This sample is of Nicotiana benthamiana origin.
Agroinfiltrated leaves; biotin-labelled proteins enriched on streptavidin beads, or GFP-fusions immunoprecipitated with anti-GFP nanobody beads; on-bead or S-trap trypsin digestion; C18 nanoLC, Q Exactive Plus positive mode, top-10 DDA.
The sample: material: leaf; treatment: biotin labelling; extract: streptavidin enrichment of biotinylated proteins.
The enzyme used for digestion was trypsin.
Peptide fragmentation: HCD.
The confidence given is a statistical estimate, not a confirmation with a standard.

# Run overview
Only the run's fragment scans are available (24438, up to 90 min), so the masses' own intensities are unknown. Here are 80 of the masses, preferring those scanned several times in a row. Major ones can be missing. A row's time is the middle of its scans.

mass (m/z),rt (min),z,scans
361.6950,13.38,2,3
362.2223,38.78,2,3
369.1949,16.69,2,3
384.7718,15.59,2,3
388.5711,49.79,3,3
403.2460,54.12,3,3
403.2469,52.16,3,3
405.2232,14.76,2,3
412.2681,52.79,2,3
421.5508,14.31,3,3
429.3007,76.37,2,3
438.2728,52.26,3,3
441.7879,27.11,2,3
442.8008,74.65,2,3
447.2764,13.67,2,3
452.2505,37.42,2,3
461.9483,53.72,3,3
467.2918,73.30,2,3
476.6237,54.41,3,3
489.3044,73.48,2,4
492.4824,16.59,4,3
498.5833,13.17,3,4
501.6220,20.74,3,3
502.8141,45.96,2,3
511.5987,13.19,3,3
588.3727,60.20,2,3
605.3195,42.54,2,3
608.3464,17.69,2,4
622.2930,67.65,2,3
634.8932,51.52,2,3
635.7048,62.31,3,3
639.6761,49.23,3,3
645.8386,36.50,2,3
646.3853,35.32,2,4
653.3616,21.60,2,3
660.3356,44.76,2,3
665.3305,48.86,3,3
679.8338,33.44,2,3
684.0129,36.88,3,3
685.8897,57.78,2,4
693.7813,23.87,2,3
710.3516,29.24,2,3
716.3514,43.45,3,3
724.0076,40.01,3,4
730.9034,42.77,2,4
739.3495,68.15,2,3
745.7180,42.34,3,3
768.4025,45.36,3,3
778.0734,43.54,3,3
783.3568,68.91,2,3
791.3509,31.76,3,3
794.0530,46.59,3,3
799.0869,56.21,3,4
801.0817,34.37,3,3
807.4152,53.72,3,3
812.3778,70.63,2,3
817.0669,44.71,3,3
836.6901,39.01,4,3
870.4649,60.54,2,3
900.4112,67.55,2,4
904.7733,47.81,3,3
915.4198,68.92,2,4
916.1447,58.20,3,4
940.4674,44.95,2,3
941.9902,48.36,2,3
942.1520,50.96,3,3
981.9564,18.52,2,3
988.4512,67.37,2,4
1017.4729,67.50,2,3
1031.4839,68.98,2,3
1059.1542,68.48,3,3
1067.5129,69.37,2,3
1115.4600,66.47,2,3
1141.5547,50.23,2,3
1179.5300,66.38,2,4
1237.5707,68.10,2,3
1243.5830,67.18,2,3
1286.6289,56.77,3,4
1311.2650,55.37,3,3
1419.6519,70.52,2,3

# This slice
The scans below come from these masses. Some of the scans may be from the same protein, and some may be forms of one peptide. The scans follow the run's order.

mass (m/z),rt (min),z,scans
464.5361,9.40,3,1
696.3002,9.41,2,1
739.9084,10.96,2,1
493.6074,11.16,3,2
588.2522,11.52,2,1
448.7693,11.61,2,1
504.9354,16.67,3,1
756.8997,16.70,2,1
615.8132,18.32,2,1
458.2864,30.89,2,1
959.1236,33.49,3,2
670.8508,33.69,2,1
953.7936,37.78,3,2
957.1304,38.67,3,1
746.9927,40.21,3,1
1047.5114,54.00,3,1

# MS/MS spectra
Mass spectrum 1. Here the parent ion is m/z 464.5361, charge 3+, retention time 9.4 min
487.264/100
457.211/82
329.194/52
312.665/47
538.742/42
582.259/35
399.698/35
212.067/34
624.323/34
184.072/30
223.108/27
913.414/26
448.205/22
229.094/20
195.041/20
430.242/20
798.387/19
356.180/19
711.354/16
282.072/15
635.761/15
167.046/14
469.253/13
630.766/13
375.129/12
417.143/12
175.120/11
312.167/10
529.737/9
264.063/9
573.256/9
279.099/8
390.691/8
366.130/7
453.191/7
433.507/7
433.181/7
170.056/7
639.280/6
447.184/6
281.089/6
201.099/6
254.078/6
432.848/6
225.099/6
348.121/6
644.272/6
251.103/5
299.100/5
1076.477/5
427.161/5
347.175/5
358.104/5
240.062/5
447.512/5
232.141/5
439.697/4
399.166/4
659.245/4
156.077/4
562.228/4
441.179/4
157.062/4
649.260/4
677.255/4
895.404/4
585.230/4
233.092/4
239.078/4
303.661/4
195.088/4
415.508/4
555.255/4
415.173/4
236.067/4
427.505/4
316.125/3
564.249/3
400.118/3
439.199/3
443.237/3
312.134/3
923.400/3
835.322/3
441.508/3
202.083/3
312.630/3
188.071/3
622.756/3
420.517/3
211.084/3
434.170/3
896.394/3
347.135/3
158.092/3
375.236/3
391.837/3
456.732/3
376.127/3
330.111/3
Plausible peptides:
- NNSYDSSHGTPGR [almost certain]
Source protein: RPM1-interacting protein 4 (RIN4, A0A1P8SF00, Nicotiana benthamiana)
Ions assigned:
158.092 y1-NH3
175.120 y1
184.072 int NS-H2O
195.088 int HG
201.099 a2
202.083 int NS
211.084 b2-H2O
212.067 b2-NH3
223.108 int SY-CO
225.099 int SH
229.094 b2
232.141 y2
233.092 int SY-H2O
251.103 int SY
279.099 int YD
299.100 b3-NH3
303.661 y6-H2O++
312.167 y3-NH3
312.665 y6++
316.125 b3
329.194 y3
347.175 y7-H2O++
348.121 int SYD-H2O
356.180 y7++
366.130 int SYD
390.691 y8-H2O++
399.698 y8++
427.161 int DSSH
430.242 y4
448.205 y9-H2O++
457.211 y9++
469.253 y5-H2O
487.264 y5
529.737 y10-H2O++
538.742 y10++
573.256 y11-H2O++
582.259 y11++
624.323 y6
630.766 y12-NH3++
639.280 y12++
711.354 y7
798.387 y8
895.404 y9-H2O
896.394 y9-NH3
913.414 y9
1076.477 y10

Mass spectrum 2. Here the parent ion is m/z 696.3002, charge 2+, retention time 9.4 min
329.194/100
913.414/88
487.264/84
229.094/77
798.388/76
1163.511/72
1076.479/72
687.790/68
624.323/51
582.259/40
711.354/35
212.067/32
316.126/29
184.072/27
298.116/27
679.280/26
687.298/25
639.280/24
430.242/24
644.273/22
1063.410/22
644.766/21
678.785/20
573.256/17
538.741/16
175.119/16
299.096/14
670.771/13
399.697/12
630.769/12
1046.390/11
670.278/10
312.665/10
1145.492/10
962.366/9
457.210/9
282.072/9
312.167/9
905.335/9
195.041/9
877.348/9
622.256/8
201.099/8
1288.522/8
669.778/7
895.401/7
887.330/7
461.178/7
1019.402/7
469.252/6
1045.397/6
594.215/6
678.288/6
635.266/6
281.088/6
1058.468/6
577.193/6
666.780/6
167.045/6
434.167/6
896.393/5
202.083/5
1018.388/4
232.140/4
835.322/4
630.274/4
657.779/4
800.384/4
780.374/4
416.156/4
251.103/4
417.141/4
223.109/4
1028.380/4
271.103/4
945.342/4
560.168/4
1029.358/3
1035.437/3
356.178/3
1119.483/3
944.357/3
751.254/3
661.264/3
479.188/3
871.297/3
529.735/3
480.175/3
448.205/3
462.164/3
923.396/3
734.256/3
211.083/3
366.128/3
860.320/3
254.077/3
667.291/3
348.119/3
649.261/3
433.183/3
The same neutral mass as scan 1, at another charge and at about the same time. Recurring here: that scan's y8, y8++, y9, y9++, y10, y10++, y11++ and y12++.
Plausible peptides:
- NNSYDSSHGTPGR [almost certain]
Source protein: RPM1-interacting protein 4 (RIN4, A0A1P8SF00, Nicotiana benthamiana)
Ions assigned:
175.119 y1
184.072 int NS-H2O
201.099 a2
202.083 int NS
211.083 b2-H2O
212.067 b2-NH3
223.109 int SY-CO
229.094 b2
232.140 y2
251.103 int SY
298.116 b3-H2O
299.096 b3-NH3
312.167 y3-NH3
312.665 y6++
316.126 b3
329.194 y3
348.119 int SYD-H2O
356.178 y7++
366.128 int SYD
399.697 y8++
430.242 y4
448.205 y9-H2O++
457.210 y9++
461.178 b4-H2O
462.164 b4-NH3
469.252 y5-H2O
479.188 b4
480.175 int NSYD
487.264 y5
529.735 y10-H2O++
538.741 y10++
573.256 y11-H2O++
577.193 b5-NH3
582.259 y11++
594.215 b5
624.323 y6
630.274 y12-H2O++
630.769 y12-NH3++
639.280 y12++
687.298 parent-H2O++
687.790 parent-NH3++
711.354 y7
751.254 b7-NH3
780.374 y8-H2O
798.388 y8
877.348 a8
887.330 b8-H2O
895.401 y9-H2O
896.393 y9-NH3
905.335 b8
913.414 y9
944.357 b9-H2O
945.342 b9-NH3
962.366 b9
1045.397 b10-H2O
1046.390 b10-NH3
1058.468 y10-H2O
1063.410 b10
1076.479 y10
1145.492 y11-H2O
1163.511 y11

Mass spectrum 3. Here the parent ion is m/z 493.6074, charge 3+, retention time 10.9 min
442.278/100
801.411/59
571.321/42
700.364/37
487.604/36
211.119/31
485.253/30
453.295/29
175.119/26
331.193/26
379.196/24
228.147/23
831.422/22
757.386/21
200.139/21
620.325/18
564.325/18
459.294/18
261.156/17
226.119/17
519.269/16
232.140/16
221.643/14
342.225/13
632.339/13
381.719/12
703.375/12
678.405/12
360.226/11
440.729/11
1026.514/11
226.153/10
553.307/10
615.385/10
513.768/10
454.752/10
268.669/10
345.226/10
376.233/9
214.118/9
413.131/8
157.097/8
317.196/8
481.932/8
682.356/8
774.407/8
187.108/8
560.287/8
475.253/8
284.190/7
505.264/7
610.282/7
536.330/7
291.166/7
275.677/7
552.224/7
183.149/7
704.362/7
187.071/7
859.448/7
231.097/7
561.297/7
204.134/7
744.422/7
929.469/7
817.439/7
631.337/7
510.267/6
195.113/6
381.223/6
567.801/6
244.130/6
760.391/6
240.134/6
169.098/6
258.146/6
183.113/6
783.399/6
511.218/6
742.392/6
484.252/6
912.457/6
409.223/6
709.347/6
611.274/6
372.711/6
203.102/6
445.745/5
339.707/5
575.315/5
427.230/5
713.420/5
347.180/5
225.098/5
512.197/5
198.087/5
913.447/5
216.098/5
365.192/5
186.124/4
Plausible peptides:
- ARPKPQTEEPIGR [almost certain]
Source protein: RPM1-interacting protein 4 (RIN4, A0A1P8SF00, Nicotiana benthamiana)
Ions assigned:
175.119 y1
203.102 int TE-CO
211.119 b2-NH3
221.643 y4++
226.119 int PQ
226.153 int PK
228.147 b2
231.097 int TE
232.140 y2
275.677 b5++
331.193 b6-NH3++
339.707 b6++
345.226 y3
381.223 b7-H2O++
381.719 b7-NH3++
442.278 y4
445.745 b8-H2O++
453.295 b4
454.752 b8++
487.604 parent-H2O+++
510.267 b9-H2O++
513.768 y9++
519.269 b9++
553.307 y5-H2O
567.801 b10++
571.321 y5
678.405 b6
682.356 y6-H2O
700.364 y6
783.399 y7-H2O
801.411 y7
929.469 y8
1026.514 y9

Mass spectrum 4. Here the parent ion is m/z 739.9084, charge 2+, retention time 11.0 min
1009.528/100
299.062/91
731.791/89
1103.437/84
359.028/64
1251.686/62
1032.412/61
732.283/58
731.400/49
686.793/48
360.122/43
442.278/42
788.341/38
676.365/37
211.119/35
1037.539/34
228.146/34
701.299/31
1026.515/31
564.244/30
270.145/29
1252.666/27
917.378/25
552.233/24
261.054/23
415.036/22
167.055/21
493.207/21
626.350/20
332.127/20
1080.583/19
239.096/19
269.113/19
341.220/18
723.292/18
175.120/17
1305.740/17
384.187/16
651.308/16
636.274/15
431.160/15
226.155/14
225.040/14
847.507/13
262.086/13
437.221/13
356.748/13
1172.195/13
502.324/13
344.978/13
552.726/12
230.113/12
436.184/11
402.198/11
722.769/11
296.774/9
Same neutral mass as scan 3, in a different charge state and at about the same time. Recurring here: scan 3's b2, y1, y4 and y9.
Plausible peptides:
- ARPKPQTEEPIGR [highly likely]
Source protein: RPM1-interacting protein 4 (RIN4, A0A1P8SF00, Nicotiana benthamiana)
Ions assigned:
175.120 y1
211.119 b2-NH3
228.146 b2
442.278 y4
626.350 y11++
731.400 parent-NH3++
1026.515 y9
1037.539 b9
1251.686 y11

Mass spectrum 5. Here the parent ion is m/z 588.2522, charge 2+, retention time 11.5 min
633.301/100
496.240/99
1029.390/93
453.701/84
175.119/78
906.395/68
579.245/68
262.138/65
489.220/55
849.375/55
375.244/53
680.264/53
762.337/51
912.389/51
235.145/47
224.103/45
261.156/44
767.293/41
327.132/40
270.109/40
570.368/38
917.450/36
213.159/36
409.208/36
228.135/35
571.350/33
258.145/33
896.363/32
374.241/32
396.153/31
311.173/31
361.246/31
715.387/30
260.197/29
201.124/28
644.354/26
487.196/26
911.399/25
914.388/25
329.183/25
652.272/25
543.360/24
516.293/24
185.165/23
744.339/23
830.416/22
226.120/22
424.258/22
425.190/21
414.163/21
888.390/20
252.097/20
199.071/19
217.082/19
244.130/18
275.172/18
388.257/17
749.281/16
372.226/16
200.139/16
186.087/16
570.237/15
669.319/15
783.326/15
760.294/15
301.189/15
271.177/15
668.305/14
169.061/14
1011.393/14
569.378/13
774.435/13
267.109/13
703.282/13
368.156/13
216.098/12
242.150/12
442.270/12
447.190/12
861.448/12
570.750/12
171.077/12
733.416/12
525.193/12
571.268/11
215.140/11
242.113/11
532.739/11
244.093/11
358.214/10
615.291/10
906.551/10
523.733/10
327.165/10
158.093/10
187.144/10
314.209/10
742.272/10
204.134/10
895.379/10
Plausible peptides:
- (-17.03)-QSAGSEHSFDK [almost certain]
Source protein: RPM1-interacting protein 4 (RIN4, A0A1P8SF00, Nicotiana benthamiana)
Ions assigned:
171.077 a2
199.071 b2
216.098 int SAG
217.082 int SE
242.113 a3
244.130 y2-H2O
252.097 b3-H2O
262.138 y2
267.109 int EH
270.109 b3
327.132 b4
396.153 b5-H2O
409.208 y3
414.163 b5
425.190 y7++
453.701 y8++
487.196 int HSFD
489.220 y9++
496.240 y4
523.733 y10-H2O++
525.193 b6-H2O
532.739 y10++
579.245 parent-H2O++
615.291 y5-H2O
633.301 y5
652.272 a7
680.264 b7
749.281 b8-H2O
762.337 y6
767.293 b8
849.375 y7
888.390 y8-H2O
906.395 y8
1029.390 b10
Looks chimeric with: SGLSDAQAAQAR [z=2] - y1 175.119, b3 258.145, y5 516.293, y7 715.387, y8 830.416

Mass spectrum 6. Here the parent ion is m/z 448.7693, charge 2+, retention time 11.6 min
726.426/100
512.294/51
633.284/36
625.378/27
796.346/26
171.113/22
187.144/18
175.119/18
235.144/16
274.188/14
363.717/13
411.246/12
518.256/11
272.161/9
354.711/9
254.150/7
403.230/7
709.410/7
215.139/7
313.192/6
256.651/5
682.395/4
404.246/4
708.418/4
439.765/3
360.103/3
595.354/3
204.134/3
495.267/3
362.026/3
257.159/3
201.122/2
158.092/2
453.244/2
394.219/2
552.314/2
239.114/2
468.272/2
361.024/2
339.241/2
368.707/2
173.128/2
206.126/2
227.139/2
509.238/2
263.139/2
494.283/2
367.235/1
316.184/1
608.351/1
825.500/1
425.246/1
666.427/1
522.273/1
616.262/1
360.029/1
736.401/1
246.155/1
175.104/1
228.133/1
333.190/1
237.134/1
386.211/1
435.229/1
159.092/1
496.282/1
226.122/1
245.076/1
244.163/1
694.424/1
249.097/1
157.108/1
Plausible peptides:
- AVTLTHVR [almost certain]
Source protein: Lipid phosphate phosphatase gamma, chloroplastic (LOC104237486, A0A1U7XGD9, Nicotiana sylvestris)
Ions assigned:
157.108 y1-H2O
158.092 y1-NH3
171.113 b2
173.128 int VT-CO
175.119 y1
187.144 int TL-CO
201.122 int VT
215.139 int TL
237.134 int HV
239.114 int TH
244.163 a3
254.150 b3-H2O
256.651 y4++
257.159 y2-NH3
272.161 b3
274.188 y2
313.192 y5++
354.711 y6-H2O++
363.717 y6++
367.235 b4-H2O
394.219 y3-NH3
404.246 y7-H2O++
411.246 y3
439.765 parent-H2O++
453.244 int TLTH
494.283 y4-H2O
495.267 y4-NH3
512.294 y4
608.351 y5-NH3
625.378 y5
708.418 y6-H2O
726.426 y6
825.500 y7

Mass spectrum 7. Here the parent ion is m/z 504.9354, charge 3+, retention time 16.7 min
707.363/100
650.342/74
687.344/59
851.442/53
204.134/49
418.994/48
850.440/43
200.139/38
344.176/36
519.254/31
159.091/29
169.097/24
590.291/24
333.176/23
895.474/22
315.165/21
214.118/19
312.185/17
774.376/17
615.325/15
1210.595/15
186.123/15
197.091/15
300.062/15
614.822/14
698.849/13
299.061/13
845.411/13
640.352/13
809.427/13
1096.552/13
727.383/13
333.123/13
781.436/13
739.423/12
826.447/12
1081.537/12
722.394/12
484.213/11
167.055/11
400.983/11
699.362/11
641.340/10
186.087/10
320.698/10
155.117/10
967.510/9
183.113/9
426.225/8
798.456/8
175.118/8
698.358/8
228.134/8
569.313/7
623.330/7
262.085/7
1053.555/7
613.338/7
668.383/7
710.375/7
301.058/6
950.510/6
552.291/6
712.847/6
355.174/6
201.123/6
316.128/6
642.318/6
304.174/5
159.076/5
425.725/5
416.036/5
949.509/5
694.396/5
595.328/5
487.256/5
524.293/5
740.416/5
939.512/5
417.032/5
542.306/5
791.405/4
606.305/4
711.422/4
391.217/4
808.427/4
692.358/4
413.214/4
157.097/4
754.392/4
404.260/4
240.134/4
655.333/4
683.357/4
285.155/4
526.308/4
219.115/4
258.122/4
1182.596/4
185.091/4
Plausible peptides:
- VNAGR(+14.02)GVASPAWEGK [highly likely]
Source protein: RPM1-interacting protein 4 (RIN4, A0A1P8SF00, Nicotiana benthamiana)
Ions assigned:
157.097 int GV
159.076 int AS
159.091 W immonium
169.097 int PA
185.091 int SP
186.087 int NA
186.123 a2
197.091 b2-NH3
204.134 y2
214.118 b2
228.134 int GVA
258.122 int AW
285.155 b3
315.165 y3-H2O
316.128 int WE
333.176 y3
344.176 y6++
355.174 int PAW
519.254 y4
552.291 b6-NH3
569.313 b6
590.291 y5
606.305 y12-NH3++
614.822 y12++
615.325 y12++ M+1
641.340 y13-H2O++
650.342 y13++
655.333 b13++
668.383 b7
687.344 y6
698.358 y14-H2O++
698.849 y14-NH3++
707.363 y14++
711.422 a8
722.394 b8-NH3
739.423 b8
774.376 y7
798.456 a9
809.427 b9-NH3
826.447 b9
845.411 y8

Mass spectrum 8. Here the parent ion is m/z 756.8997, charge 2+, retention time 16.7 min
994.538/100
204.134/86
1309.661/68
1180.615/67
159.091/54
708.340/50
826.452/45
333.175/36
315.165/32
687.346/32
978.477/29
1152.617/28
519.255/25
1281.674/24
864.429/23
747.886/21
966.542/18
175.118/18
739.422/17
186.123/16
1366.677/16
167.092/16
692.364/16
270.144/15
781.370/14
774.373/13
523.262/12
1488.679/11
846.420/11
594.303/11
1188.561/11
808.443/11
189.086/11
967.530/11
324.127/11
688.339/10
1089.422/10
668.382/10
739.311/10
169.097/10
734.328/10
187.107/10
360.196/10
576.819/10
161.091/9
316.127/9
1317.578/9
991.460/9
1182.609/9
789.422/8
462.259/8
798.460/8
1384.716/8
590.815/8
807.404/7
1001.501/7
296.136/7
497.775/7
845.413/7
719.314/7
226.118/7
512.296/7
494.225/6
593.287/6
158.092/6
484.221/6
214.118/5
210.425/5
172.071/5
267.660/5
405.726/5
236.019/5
Same neutral mass as scan 7, in a different charge state and at about the same time. Recurring here: scan 7's b8, b9, y2, y3, y4, y6, y7 and y8.
Plausible peptides:
- VNAGR(+14.02)GVASPAWEGK [highly likely]
Source protein: RPM1-interacting protein 4 (RIN4, A0A1P8SF00, Nicotiana benthamiana)
Ions assigned:
159.091 W immonium
169.097 int PA
186.123 a2
187.107 y2-NH3
204.134 y2
214.118 b2
315.165 y3-H2O
316.127 int WE
333.175 y3
462.259 b10++
484.221 int PAWE
497.775 b11++
512.296 b5
519.255 y4
590.815 b12++
668.382 b7
687.346 y6
739.422 b8
747.886 parent-H2O++
774.373 y7
798.460 a9
808.443 b9-H2O
826.452 b9
845.413 y8
966.542 a11
994.538 b11
1001.501 y10
1152.617 a12
1180.615 b12
1281.674 y13-H2O
1309.661 b13
1366.677 b14

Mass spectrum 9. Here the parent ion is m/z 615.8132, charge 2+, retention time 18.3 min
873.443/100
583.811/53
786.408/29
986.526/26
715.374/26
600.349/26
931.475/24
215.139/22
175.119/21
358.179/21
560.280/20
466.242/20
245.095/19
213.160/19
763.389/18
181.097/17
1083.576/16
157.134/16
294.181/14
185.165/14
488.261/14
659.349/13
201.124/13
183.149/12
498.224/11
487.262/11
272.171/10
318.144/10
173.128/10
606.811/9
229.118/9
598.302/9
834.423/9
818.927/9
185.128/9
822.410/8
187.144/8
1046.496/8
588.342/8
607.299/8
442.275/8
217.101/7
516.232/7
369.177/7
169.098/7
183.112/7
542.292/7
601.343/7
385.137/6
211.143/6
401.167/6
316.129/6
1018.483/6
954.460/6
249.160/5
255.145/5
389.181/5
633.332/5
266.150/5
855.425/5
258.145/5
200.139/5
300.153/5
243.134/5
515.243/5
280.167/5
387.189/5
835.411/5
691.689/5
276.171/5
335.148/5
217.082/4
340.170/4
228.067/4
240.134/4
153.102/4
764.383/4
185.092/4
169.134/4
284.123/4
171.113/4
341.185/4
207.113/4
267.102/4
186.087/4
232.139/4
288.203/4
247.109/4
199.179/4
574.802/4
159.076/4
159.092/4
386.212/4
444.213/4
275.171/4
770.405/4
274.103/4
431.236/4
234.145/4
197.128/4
Plausible peptides:
- M(+15.99)PISADLTNPR [almost certain]
Source protein: Probable rhamnose biosynthetic enzyme 1 (LOC104217794, A0A1U7VN86, Nicotiana sylvestris)
Ions assigned:
175.119 y1
181.097 b2-CH4SO
217.101 a2
245.095 b2
255.145 y2-NH3
272.171 y2
274.103 int SAD
294.181 b3-CH4SO
300.153 int ADL
340.170 b3-H2O
358.179 b3
386.212 y3
387.189 int ISAD
487.262 y4
542.292 y10++
583.811 parent-CH4SO++
600.349 y5
607.299 parent-NH3++
715.374 y6
786.408 y7
855.425 y8-H2O
873.443 y8
986.526 y9
1083.576 y10

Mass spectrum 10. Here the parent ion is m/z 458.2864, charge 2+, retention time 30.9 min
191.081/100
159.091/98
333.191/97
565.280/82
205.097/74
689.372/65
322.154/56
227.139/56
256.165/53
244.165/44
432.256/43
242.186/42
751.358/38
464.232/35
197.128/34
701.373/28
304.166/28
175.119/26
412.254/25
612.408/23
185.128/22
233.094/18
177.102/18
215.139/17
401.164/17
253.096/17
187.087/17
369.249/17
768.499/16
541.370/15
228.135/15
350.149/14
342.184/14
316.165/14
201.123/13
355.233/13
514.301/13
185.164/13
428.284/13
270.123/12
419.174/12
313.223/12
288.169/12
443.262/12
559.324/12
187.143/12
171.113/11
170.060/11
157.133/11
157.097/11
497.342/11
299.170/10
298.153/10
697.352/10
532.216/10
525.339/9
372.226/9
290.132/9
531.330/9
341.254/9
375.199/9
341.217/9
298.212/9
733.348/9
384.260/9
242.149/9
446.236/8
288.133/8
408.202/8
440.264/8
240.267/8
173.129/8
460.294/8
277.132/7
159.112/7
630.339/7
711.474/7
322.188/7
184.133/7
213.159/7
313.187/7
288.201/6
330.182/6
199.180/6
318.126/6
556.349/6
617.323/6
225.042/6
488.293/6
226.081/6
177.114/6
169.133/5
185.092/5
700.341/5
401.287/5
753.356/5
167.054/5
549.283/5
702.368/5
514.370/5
Plausible peptides:
- FGVALALKP [almost certain]
Source protein: Voltage-dependent anion-selective channel protein (LOC107826311, A0A1S4D5S3, Nicotiana tabacum)
Ions assigned:
177.102 a2
187.087 b2-H2O
205.097 b2
227.139 y2-NH3
244.165 y2
304.166 b3
375.199 b4
428.284 y4
460.294 a5
488.293 b5
531.330 a6
541.370 y5
559.324 b6
612.408 y6
711.474 y7
768.499 y8

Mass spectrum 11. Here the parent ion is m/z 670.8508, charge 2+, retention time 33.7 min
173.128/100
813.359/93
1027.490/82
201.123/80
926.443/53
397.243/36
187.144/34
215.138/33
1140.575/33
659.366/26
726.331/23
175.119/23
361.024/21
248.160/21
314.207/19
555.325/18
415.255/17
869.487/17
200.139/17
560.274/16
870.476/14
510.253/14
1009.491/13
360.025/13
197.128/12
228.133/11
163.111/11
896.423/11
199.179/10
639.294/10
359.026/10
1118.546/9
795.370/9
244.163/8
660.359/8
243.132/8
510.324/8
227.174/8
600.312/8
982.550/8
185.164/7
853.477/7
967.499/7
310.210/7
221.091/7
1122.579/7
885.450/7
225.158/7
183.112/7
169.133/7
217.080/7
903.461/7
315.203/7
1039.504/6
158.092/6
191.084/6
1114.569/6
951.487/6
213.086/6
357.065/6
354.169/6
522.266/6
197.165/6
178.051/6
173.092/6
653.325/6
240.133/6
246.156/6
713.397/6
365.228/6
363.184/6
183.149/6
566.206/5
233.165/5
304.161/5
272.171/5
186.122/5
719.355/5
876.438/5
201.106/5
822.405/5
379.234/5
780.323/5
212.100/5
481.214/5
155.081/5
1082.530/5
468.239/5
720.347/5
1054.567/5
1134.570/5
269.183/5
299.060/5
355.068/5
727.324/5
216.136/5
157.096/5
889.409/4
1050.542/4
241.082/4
Plausible peptides:
- SLLTISSEFDTK [almost certain]
Source protein: Voltage-dependent anion-selective channel protein (LOC107826311, A0A1S4D5S3, Nicotiana tabacum)
Ions assigned:
173.128 a2
183.112 b2-H2O
187.144 int LT-CO
197.128 int LT-H2O
199.179 int LL-CO
201.123 b2
215.138 int LT
217.080 int SE
227.174 int LL
248.160 y2
314.207 b3
363.184 y3
397.243 b4-H2O
415.255 b4
510.253 y4
510.324 b5-H2O
639.294 y5
726.331 y6
813.359 y7
926.443 y8
1009.491 y9-H2O
1027.490 y9
1140.575 y10

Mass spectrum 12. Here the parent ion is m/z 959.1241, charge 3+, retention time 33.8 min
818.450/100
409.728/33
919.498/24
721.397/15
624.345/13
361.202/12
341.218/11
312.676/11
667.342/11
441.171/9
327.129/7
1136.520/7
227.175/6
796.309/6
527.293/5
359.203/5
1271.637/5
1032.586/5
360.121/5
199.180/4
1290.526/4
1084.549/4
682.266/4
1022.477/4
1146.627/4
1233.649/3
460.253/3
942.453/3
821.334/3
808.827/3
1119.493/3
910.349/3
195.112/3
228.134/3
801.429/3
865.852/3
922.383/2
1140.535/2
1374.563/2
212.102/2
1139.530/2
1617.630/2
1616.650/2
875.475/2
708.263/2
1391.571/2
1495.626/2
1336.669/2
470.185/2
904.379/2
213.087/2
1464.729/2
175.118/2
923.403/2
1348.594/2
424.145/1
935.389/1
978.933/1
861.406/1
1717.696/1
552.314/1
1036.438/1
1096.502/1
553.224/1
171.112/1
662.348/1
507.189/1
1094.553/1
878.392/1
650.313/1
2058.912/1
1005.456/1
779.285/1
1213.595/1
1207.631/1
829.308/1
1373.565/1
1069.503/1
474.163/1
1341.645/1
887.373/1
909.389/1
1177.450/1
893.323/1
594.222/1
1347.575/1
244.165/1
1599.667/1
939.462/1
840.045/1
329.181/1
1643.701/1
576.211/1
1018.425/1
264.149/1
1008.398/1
Plausible peptides:
- IINPNDPEENPDM(+15.99)FSNLTPPPPAPSR [almost certain]
Source protein: RPM1-interacting protein 4 (RIN4, A0A1P8SF00, Nicotiana benthamiana)
Ions assigned:
175.118 y1
195.112 int PP
199.180 a2
212.102 int NP
213.087 int DP
227.175 b2
228.134 int IN
264.149 y5++
312.676 y6++
327.129 int PND
329.181 int NLT
341.218 b3
359.203 y3
360.121 int PDM(+15.99)
361.202 y7++
409.728 y8++
441.171 int NPND
460.253 y9++
470.185 int PEEN
474.163 int NPDM(+15.99)
507.189 int PDM(+15.99)F
527.293 y5
552.314 b5
553.224 int PNDPE
594.222 int PDM(+15.99)FS
624.345 y6
650.313 b6-NH3
667.342 b6
682.266 int PNDPEE
708.263 int PDM(+15.99)FSN
721.397 y7
801.429 y8-NH3
818.450 y8
919.498 y9
1005.456 b9-NH3
1022.477 b9
1032.586 y10
1096.502 y20-NH3++
1119.493 b10-NH3
1136.520 b10
1146.627 y11
1233.649 y12
1348.594 b12
1495.626 b13

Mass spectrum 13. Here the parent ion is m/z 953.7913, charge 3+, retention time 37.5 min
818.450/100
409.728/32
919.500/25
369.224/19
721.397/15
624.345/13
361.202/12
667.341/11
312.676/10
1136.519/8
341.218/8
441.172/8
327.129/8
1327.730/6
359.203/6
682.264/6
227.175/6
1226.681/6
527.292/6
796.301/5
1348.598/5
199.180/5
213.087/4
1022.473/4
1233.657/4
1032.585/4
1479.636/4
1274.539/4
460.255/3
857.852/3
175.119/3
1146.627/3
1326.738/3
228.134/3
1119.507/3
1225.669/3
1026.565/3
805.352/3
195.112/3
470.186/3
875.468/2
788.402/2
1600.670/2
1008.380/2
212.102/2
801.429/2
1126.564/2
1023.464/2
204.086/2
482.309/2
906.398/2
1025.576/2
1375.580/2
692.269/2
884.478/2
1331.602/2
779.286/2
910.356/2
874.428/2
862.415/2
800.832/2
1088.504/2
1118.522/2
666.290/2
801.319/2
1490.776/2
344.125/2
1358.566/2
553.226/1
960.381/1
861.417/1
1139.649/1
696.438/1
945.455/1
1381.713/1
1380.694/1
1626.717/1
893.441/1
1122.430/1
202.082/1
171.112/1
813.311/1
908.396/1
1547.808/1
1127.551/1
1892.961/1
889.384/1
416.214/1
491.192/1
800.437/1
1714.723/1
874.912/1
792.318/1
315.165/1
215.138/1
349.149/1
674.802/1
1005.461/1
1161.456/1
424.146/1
Against scan 12, this peptide measures about 16.00 Da lighter. The peaks in common include scan 12's y7++, y8, y8++, y9, y9++, y10, y11 and y12. Moved by the same mass: that scan's b13 to 1479.636.
Plausible peptides:
- IINPNDPEENPDMFSNLTPPPPAPSR [almost certain]
Source protein: RPM1-interacting protein 4 (RIN4, A0A1P8SF00, Nicotiana benthamiana)
Ions assigned:
175.119 y1
195.112 int PP
199.180 a2
202.082 int SN
212.102 int NP
213.087 int DP
215.138 int LT
227.175 b2
228.134 int IN
312.676 y6++
315.165 int SNL
327.129 int PND
341.218 b3
344.125 int PDM
349.149 int FSN
359.203 y3
361.202 y7++
409.728 y8++
416.214 int SNLT
441.172 int NPND
460.255 y9++
470.186 int PEEN
491.192 int PDMF
527.292 y5
553.226 int PNDPE
624.345 y6
667.341 b6
682.264 int PNDPEE
692.269 int PDMFSN
721.397 y7
800.437 y8-H2O
801.429 y8-NH3
818.450 y8
893.441 b8
919.500 y9
1022.473 b9
1032.585 y10
1088.504 y20-NH3++
1136.519 b10
1146.627 y11
1233.657 y12
1348.598 b12
1479.636 b13
1626.717 b14

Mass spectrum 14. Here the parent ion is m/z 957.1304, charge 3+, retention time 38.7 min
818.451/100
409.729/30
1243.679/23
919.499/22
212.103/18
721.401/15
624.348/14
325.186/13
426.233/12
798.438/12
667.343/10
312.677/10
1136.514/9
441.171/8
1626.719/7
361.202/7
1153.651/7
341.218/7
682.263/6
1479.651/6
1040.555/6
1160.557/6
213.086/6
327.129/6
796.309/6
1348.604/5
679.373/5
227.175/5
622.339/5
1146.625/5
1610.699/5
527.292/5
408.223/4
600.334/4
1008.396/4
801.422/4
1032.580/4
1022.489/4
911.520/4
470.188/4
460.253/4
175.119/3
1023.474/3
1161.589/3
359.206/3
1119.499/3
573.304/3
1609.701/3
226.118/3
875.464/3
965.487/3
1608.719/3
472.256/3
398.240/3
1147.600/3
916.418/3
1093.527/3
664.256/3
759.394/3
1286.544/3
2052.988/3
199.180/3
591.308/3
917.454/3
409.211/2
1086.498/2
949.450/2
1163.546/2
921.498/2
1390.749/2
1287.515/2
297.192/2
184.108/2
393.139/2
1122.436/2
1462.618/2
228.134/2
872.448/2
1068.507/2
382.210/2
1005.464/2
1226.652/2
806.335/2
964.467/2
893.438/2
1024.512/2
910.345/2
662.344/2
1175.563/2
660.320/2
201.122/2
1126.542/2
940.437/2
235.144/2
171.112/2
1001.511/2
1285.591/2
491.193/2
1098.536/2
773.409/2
Plausible peptides:
- IINPNDPEENPDMFPNLTPPPPAPSR [almost certain]
Source protein: a variant or close relative of RPM1-interacting protein 4 (RIN4, A0A1P8SF00, Nicotiana benthamiana)
Ions assigned:
175.119 y1
184.108 int NP-CO
199.180 a2
212.103 int NP
213.086 int DP
227.175 b2
228.134 int IN
312.677 y6++
325.186 int INP
327.129 int PND
341.218 b3
359.206 y3
361.202 y7++
409.729 y8++
426.233 int PNLT
441.171 int NPND
460.253 y9++
470.188 int PEEN
472.256 int FPNL
491.193 int PDMF
527.292 y5
622.339 y12++
624.348 y6
667.343 b6
682.263 int PNDPEE
721.401 y7
801.422 y8-NH3
818.451 y8
893.438 b8
919.499 y9
1005.464 b9-NH3
1022.489 b9
1032.580 y10
1093.527 y20-NH3++
1119.499 b10-NH3
1136.514 b10
1146.625 y11
1226.652 y12-NH3
1243.679 y12
1348.604 b12
1390.749 y13
1462.618 b13-NH3
1479.651 b13
1608.719 b14-H2O
1609.701 b14-NH3
1610.699 b14-NH3 M+1
1626.719 b14
Looks chimeric with: AALSTTDVIELPTPDQLK [z=2] - y5 600.334, b7 660.320, y7 798.438, y8 911.520, b10 1001.511, y9 1040.555, y10 1153.651

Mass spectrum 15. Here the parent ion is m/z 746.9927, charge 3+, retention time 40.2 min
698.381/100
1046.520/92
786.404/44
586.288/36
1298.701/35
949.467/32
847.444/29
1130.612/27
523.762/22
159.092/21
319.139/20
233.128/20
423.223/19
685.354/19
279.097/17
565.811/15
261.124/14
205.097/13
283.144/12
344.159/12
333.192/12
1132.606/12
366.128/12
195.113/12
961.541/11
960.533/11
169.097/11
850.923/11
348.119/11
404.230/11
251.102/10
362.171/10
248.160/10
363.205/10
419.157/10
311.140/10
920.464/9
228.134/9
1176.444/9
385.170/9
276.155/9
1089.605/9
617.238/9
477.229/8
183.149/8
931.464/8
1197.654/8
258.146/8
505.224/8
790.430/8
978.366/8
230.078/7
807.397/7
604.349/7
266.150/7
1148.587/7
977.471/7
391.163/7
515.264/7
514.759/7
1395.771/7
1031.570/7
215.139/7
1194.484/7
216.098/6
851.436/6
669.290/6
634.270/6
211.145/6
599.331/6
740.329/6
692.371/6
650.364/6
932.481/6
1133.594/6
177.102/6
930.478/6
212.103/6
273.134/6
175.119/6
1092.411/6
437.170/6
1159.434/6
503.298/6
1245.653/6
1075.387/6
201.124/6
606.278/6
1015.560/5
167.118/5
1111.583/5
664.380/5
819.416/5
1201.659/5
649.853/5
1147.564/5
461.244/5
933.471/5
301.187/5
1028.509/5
Plausible peptides:
- FGNWENDDNTPYTVYFEK [almost certain]
Source protein: RPM1-interacting protein 4 (RIN4, A0A1P8SF00, Nicotiana benthamiana)
Ions assigned:
159.092 W immonium
177.102 a2
205.097 b2
258.146 y2-H2O
276.155 y2
319.139 b3
344.159 int TPY-H2O
362.171 int TPY
423.223 y3
477.229 a4
505.224 b4
514.759 y8-H2O++
515.264 y8-H2O++ M+1
523.762 y8++
586.288 y4
617.238 b5-NH3
634.270 b5
685.354 y5
786.404 y6
931.464 y7-H2O
949.467 y7
978.366 b8
1028.509 y8-H2O
1046.520 y8
1075.387 b9-NH3
1092.411 b9
1147.564 y9
1176.444 b10-NH3

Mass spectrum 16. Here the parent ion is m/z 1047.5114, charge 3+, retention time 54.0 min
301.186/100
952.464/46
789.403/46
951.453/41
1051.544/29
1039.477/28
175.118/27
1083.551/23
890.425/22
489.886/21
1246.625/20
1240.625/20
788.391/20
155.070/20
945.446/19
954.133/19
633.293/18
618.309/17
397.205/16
Plausible peptides: unknown

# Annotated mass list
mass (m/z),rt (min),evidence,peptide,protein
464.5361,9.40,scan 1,NNSYDSSHGTPGR,RIN4
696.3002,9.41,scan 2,NNSYDSSHGTPGR,RIN4
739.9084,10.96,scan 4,ARPKPQTEEPIGR,RIN4
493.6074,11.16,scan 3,ARPKPQTEEPIGR,RIN4
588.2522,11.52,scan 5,(-17.03)-QSAGSEHSFDK,RIN4
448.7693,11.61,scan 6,AVTLTHVR,"Lipid phosphate phosphatase gamma, chloroplastic (A0A1U7XGD9)"
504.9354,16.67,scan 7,VNAGR(+14.02)GVASPAWEGK,RIN4
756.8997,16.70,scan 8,VNAGR(+14.02)GVASPAWEGK,RIN4
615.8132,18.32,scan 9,M(+15.99)PISADLTNPR,Probable rhamnose biosynthetic enzyme 1 (A0A1U7VN86)
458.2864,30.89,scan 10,FGVALALKP,Voltage-dependent anion-selective channel protein (A0A1S4D5S3)
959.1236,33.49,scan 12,IINPNDPEENPDM(+15.99)FSNLTPPPPAPSR,RIN4
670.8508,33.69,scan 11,SLLTISSEFDTK,Voltage-dependent anion-selective channel protein (A0A1S4D5S3)
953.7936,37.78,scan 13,IINPNDPEENPDMFSNLTPPPPAPSR,RIN4
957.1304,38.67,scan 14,IINPNDPEENPDMFPNLTPPPPAPSR,a variant or close relative of RIN4
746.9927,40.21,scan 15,FGNWENDDNTPYTVYFEK,RIN4
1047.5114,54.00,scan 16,unknown,-

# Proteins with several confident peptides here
- Scans 1, 2, 3, 4, 5, 7, 8, 12, 13, 14 and 15: 7 peptides of RPM1-interacting protein 4 (RIN4, A0A1P8SF00, Nicotiana benthamiana) or of its close relatives.
- Scans 10 and 11: 2 peptides of Voltage-dependent anion-selective channel protein (LOC107826311, A0A1S4D5S3, Nicotiana tabacum). These scans cover residues 249-260 and 268-276 of its 276 residues.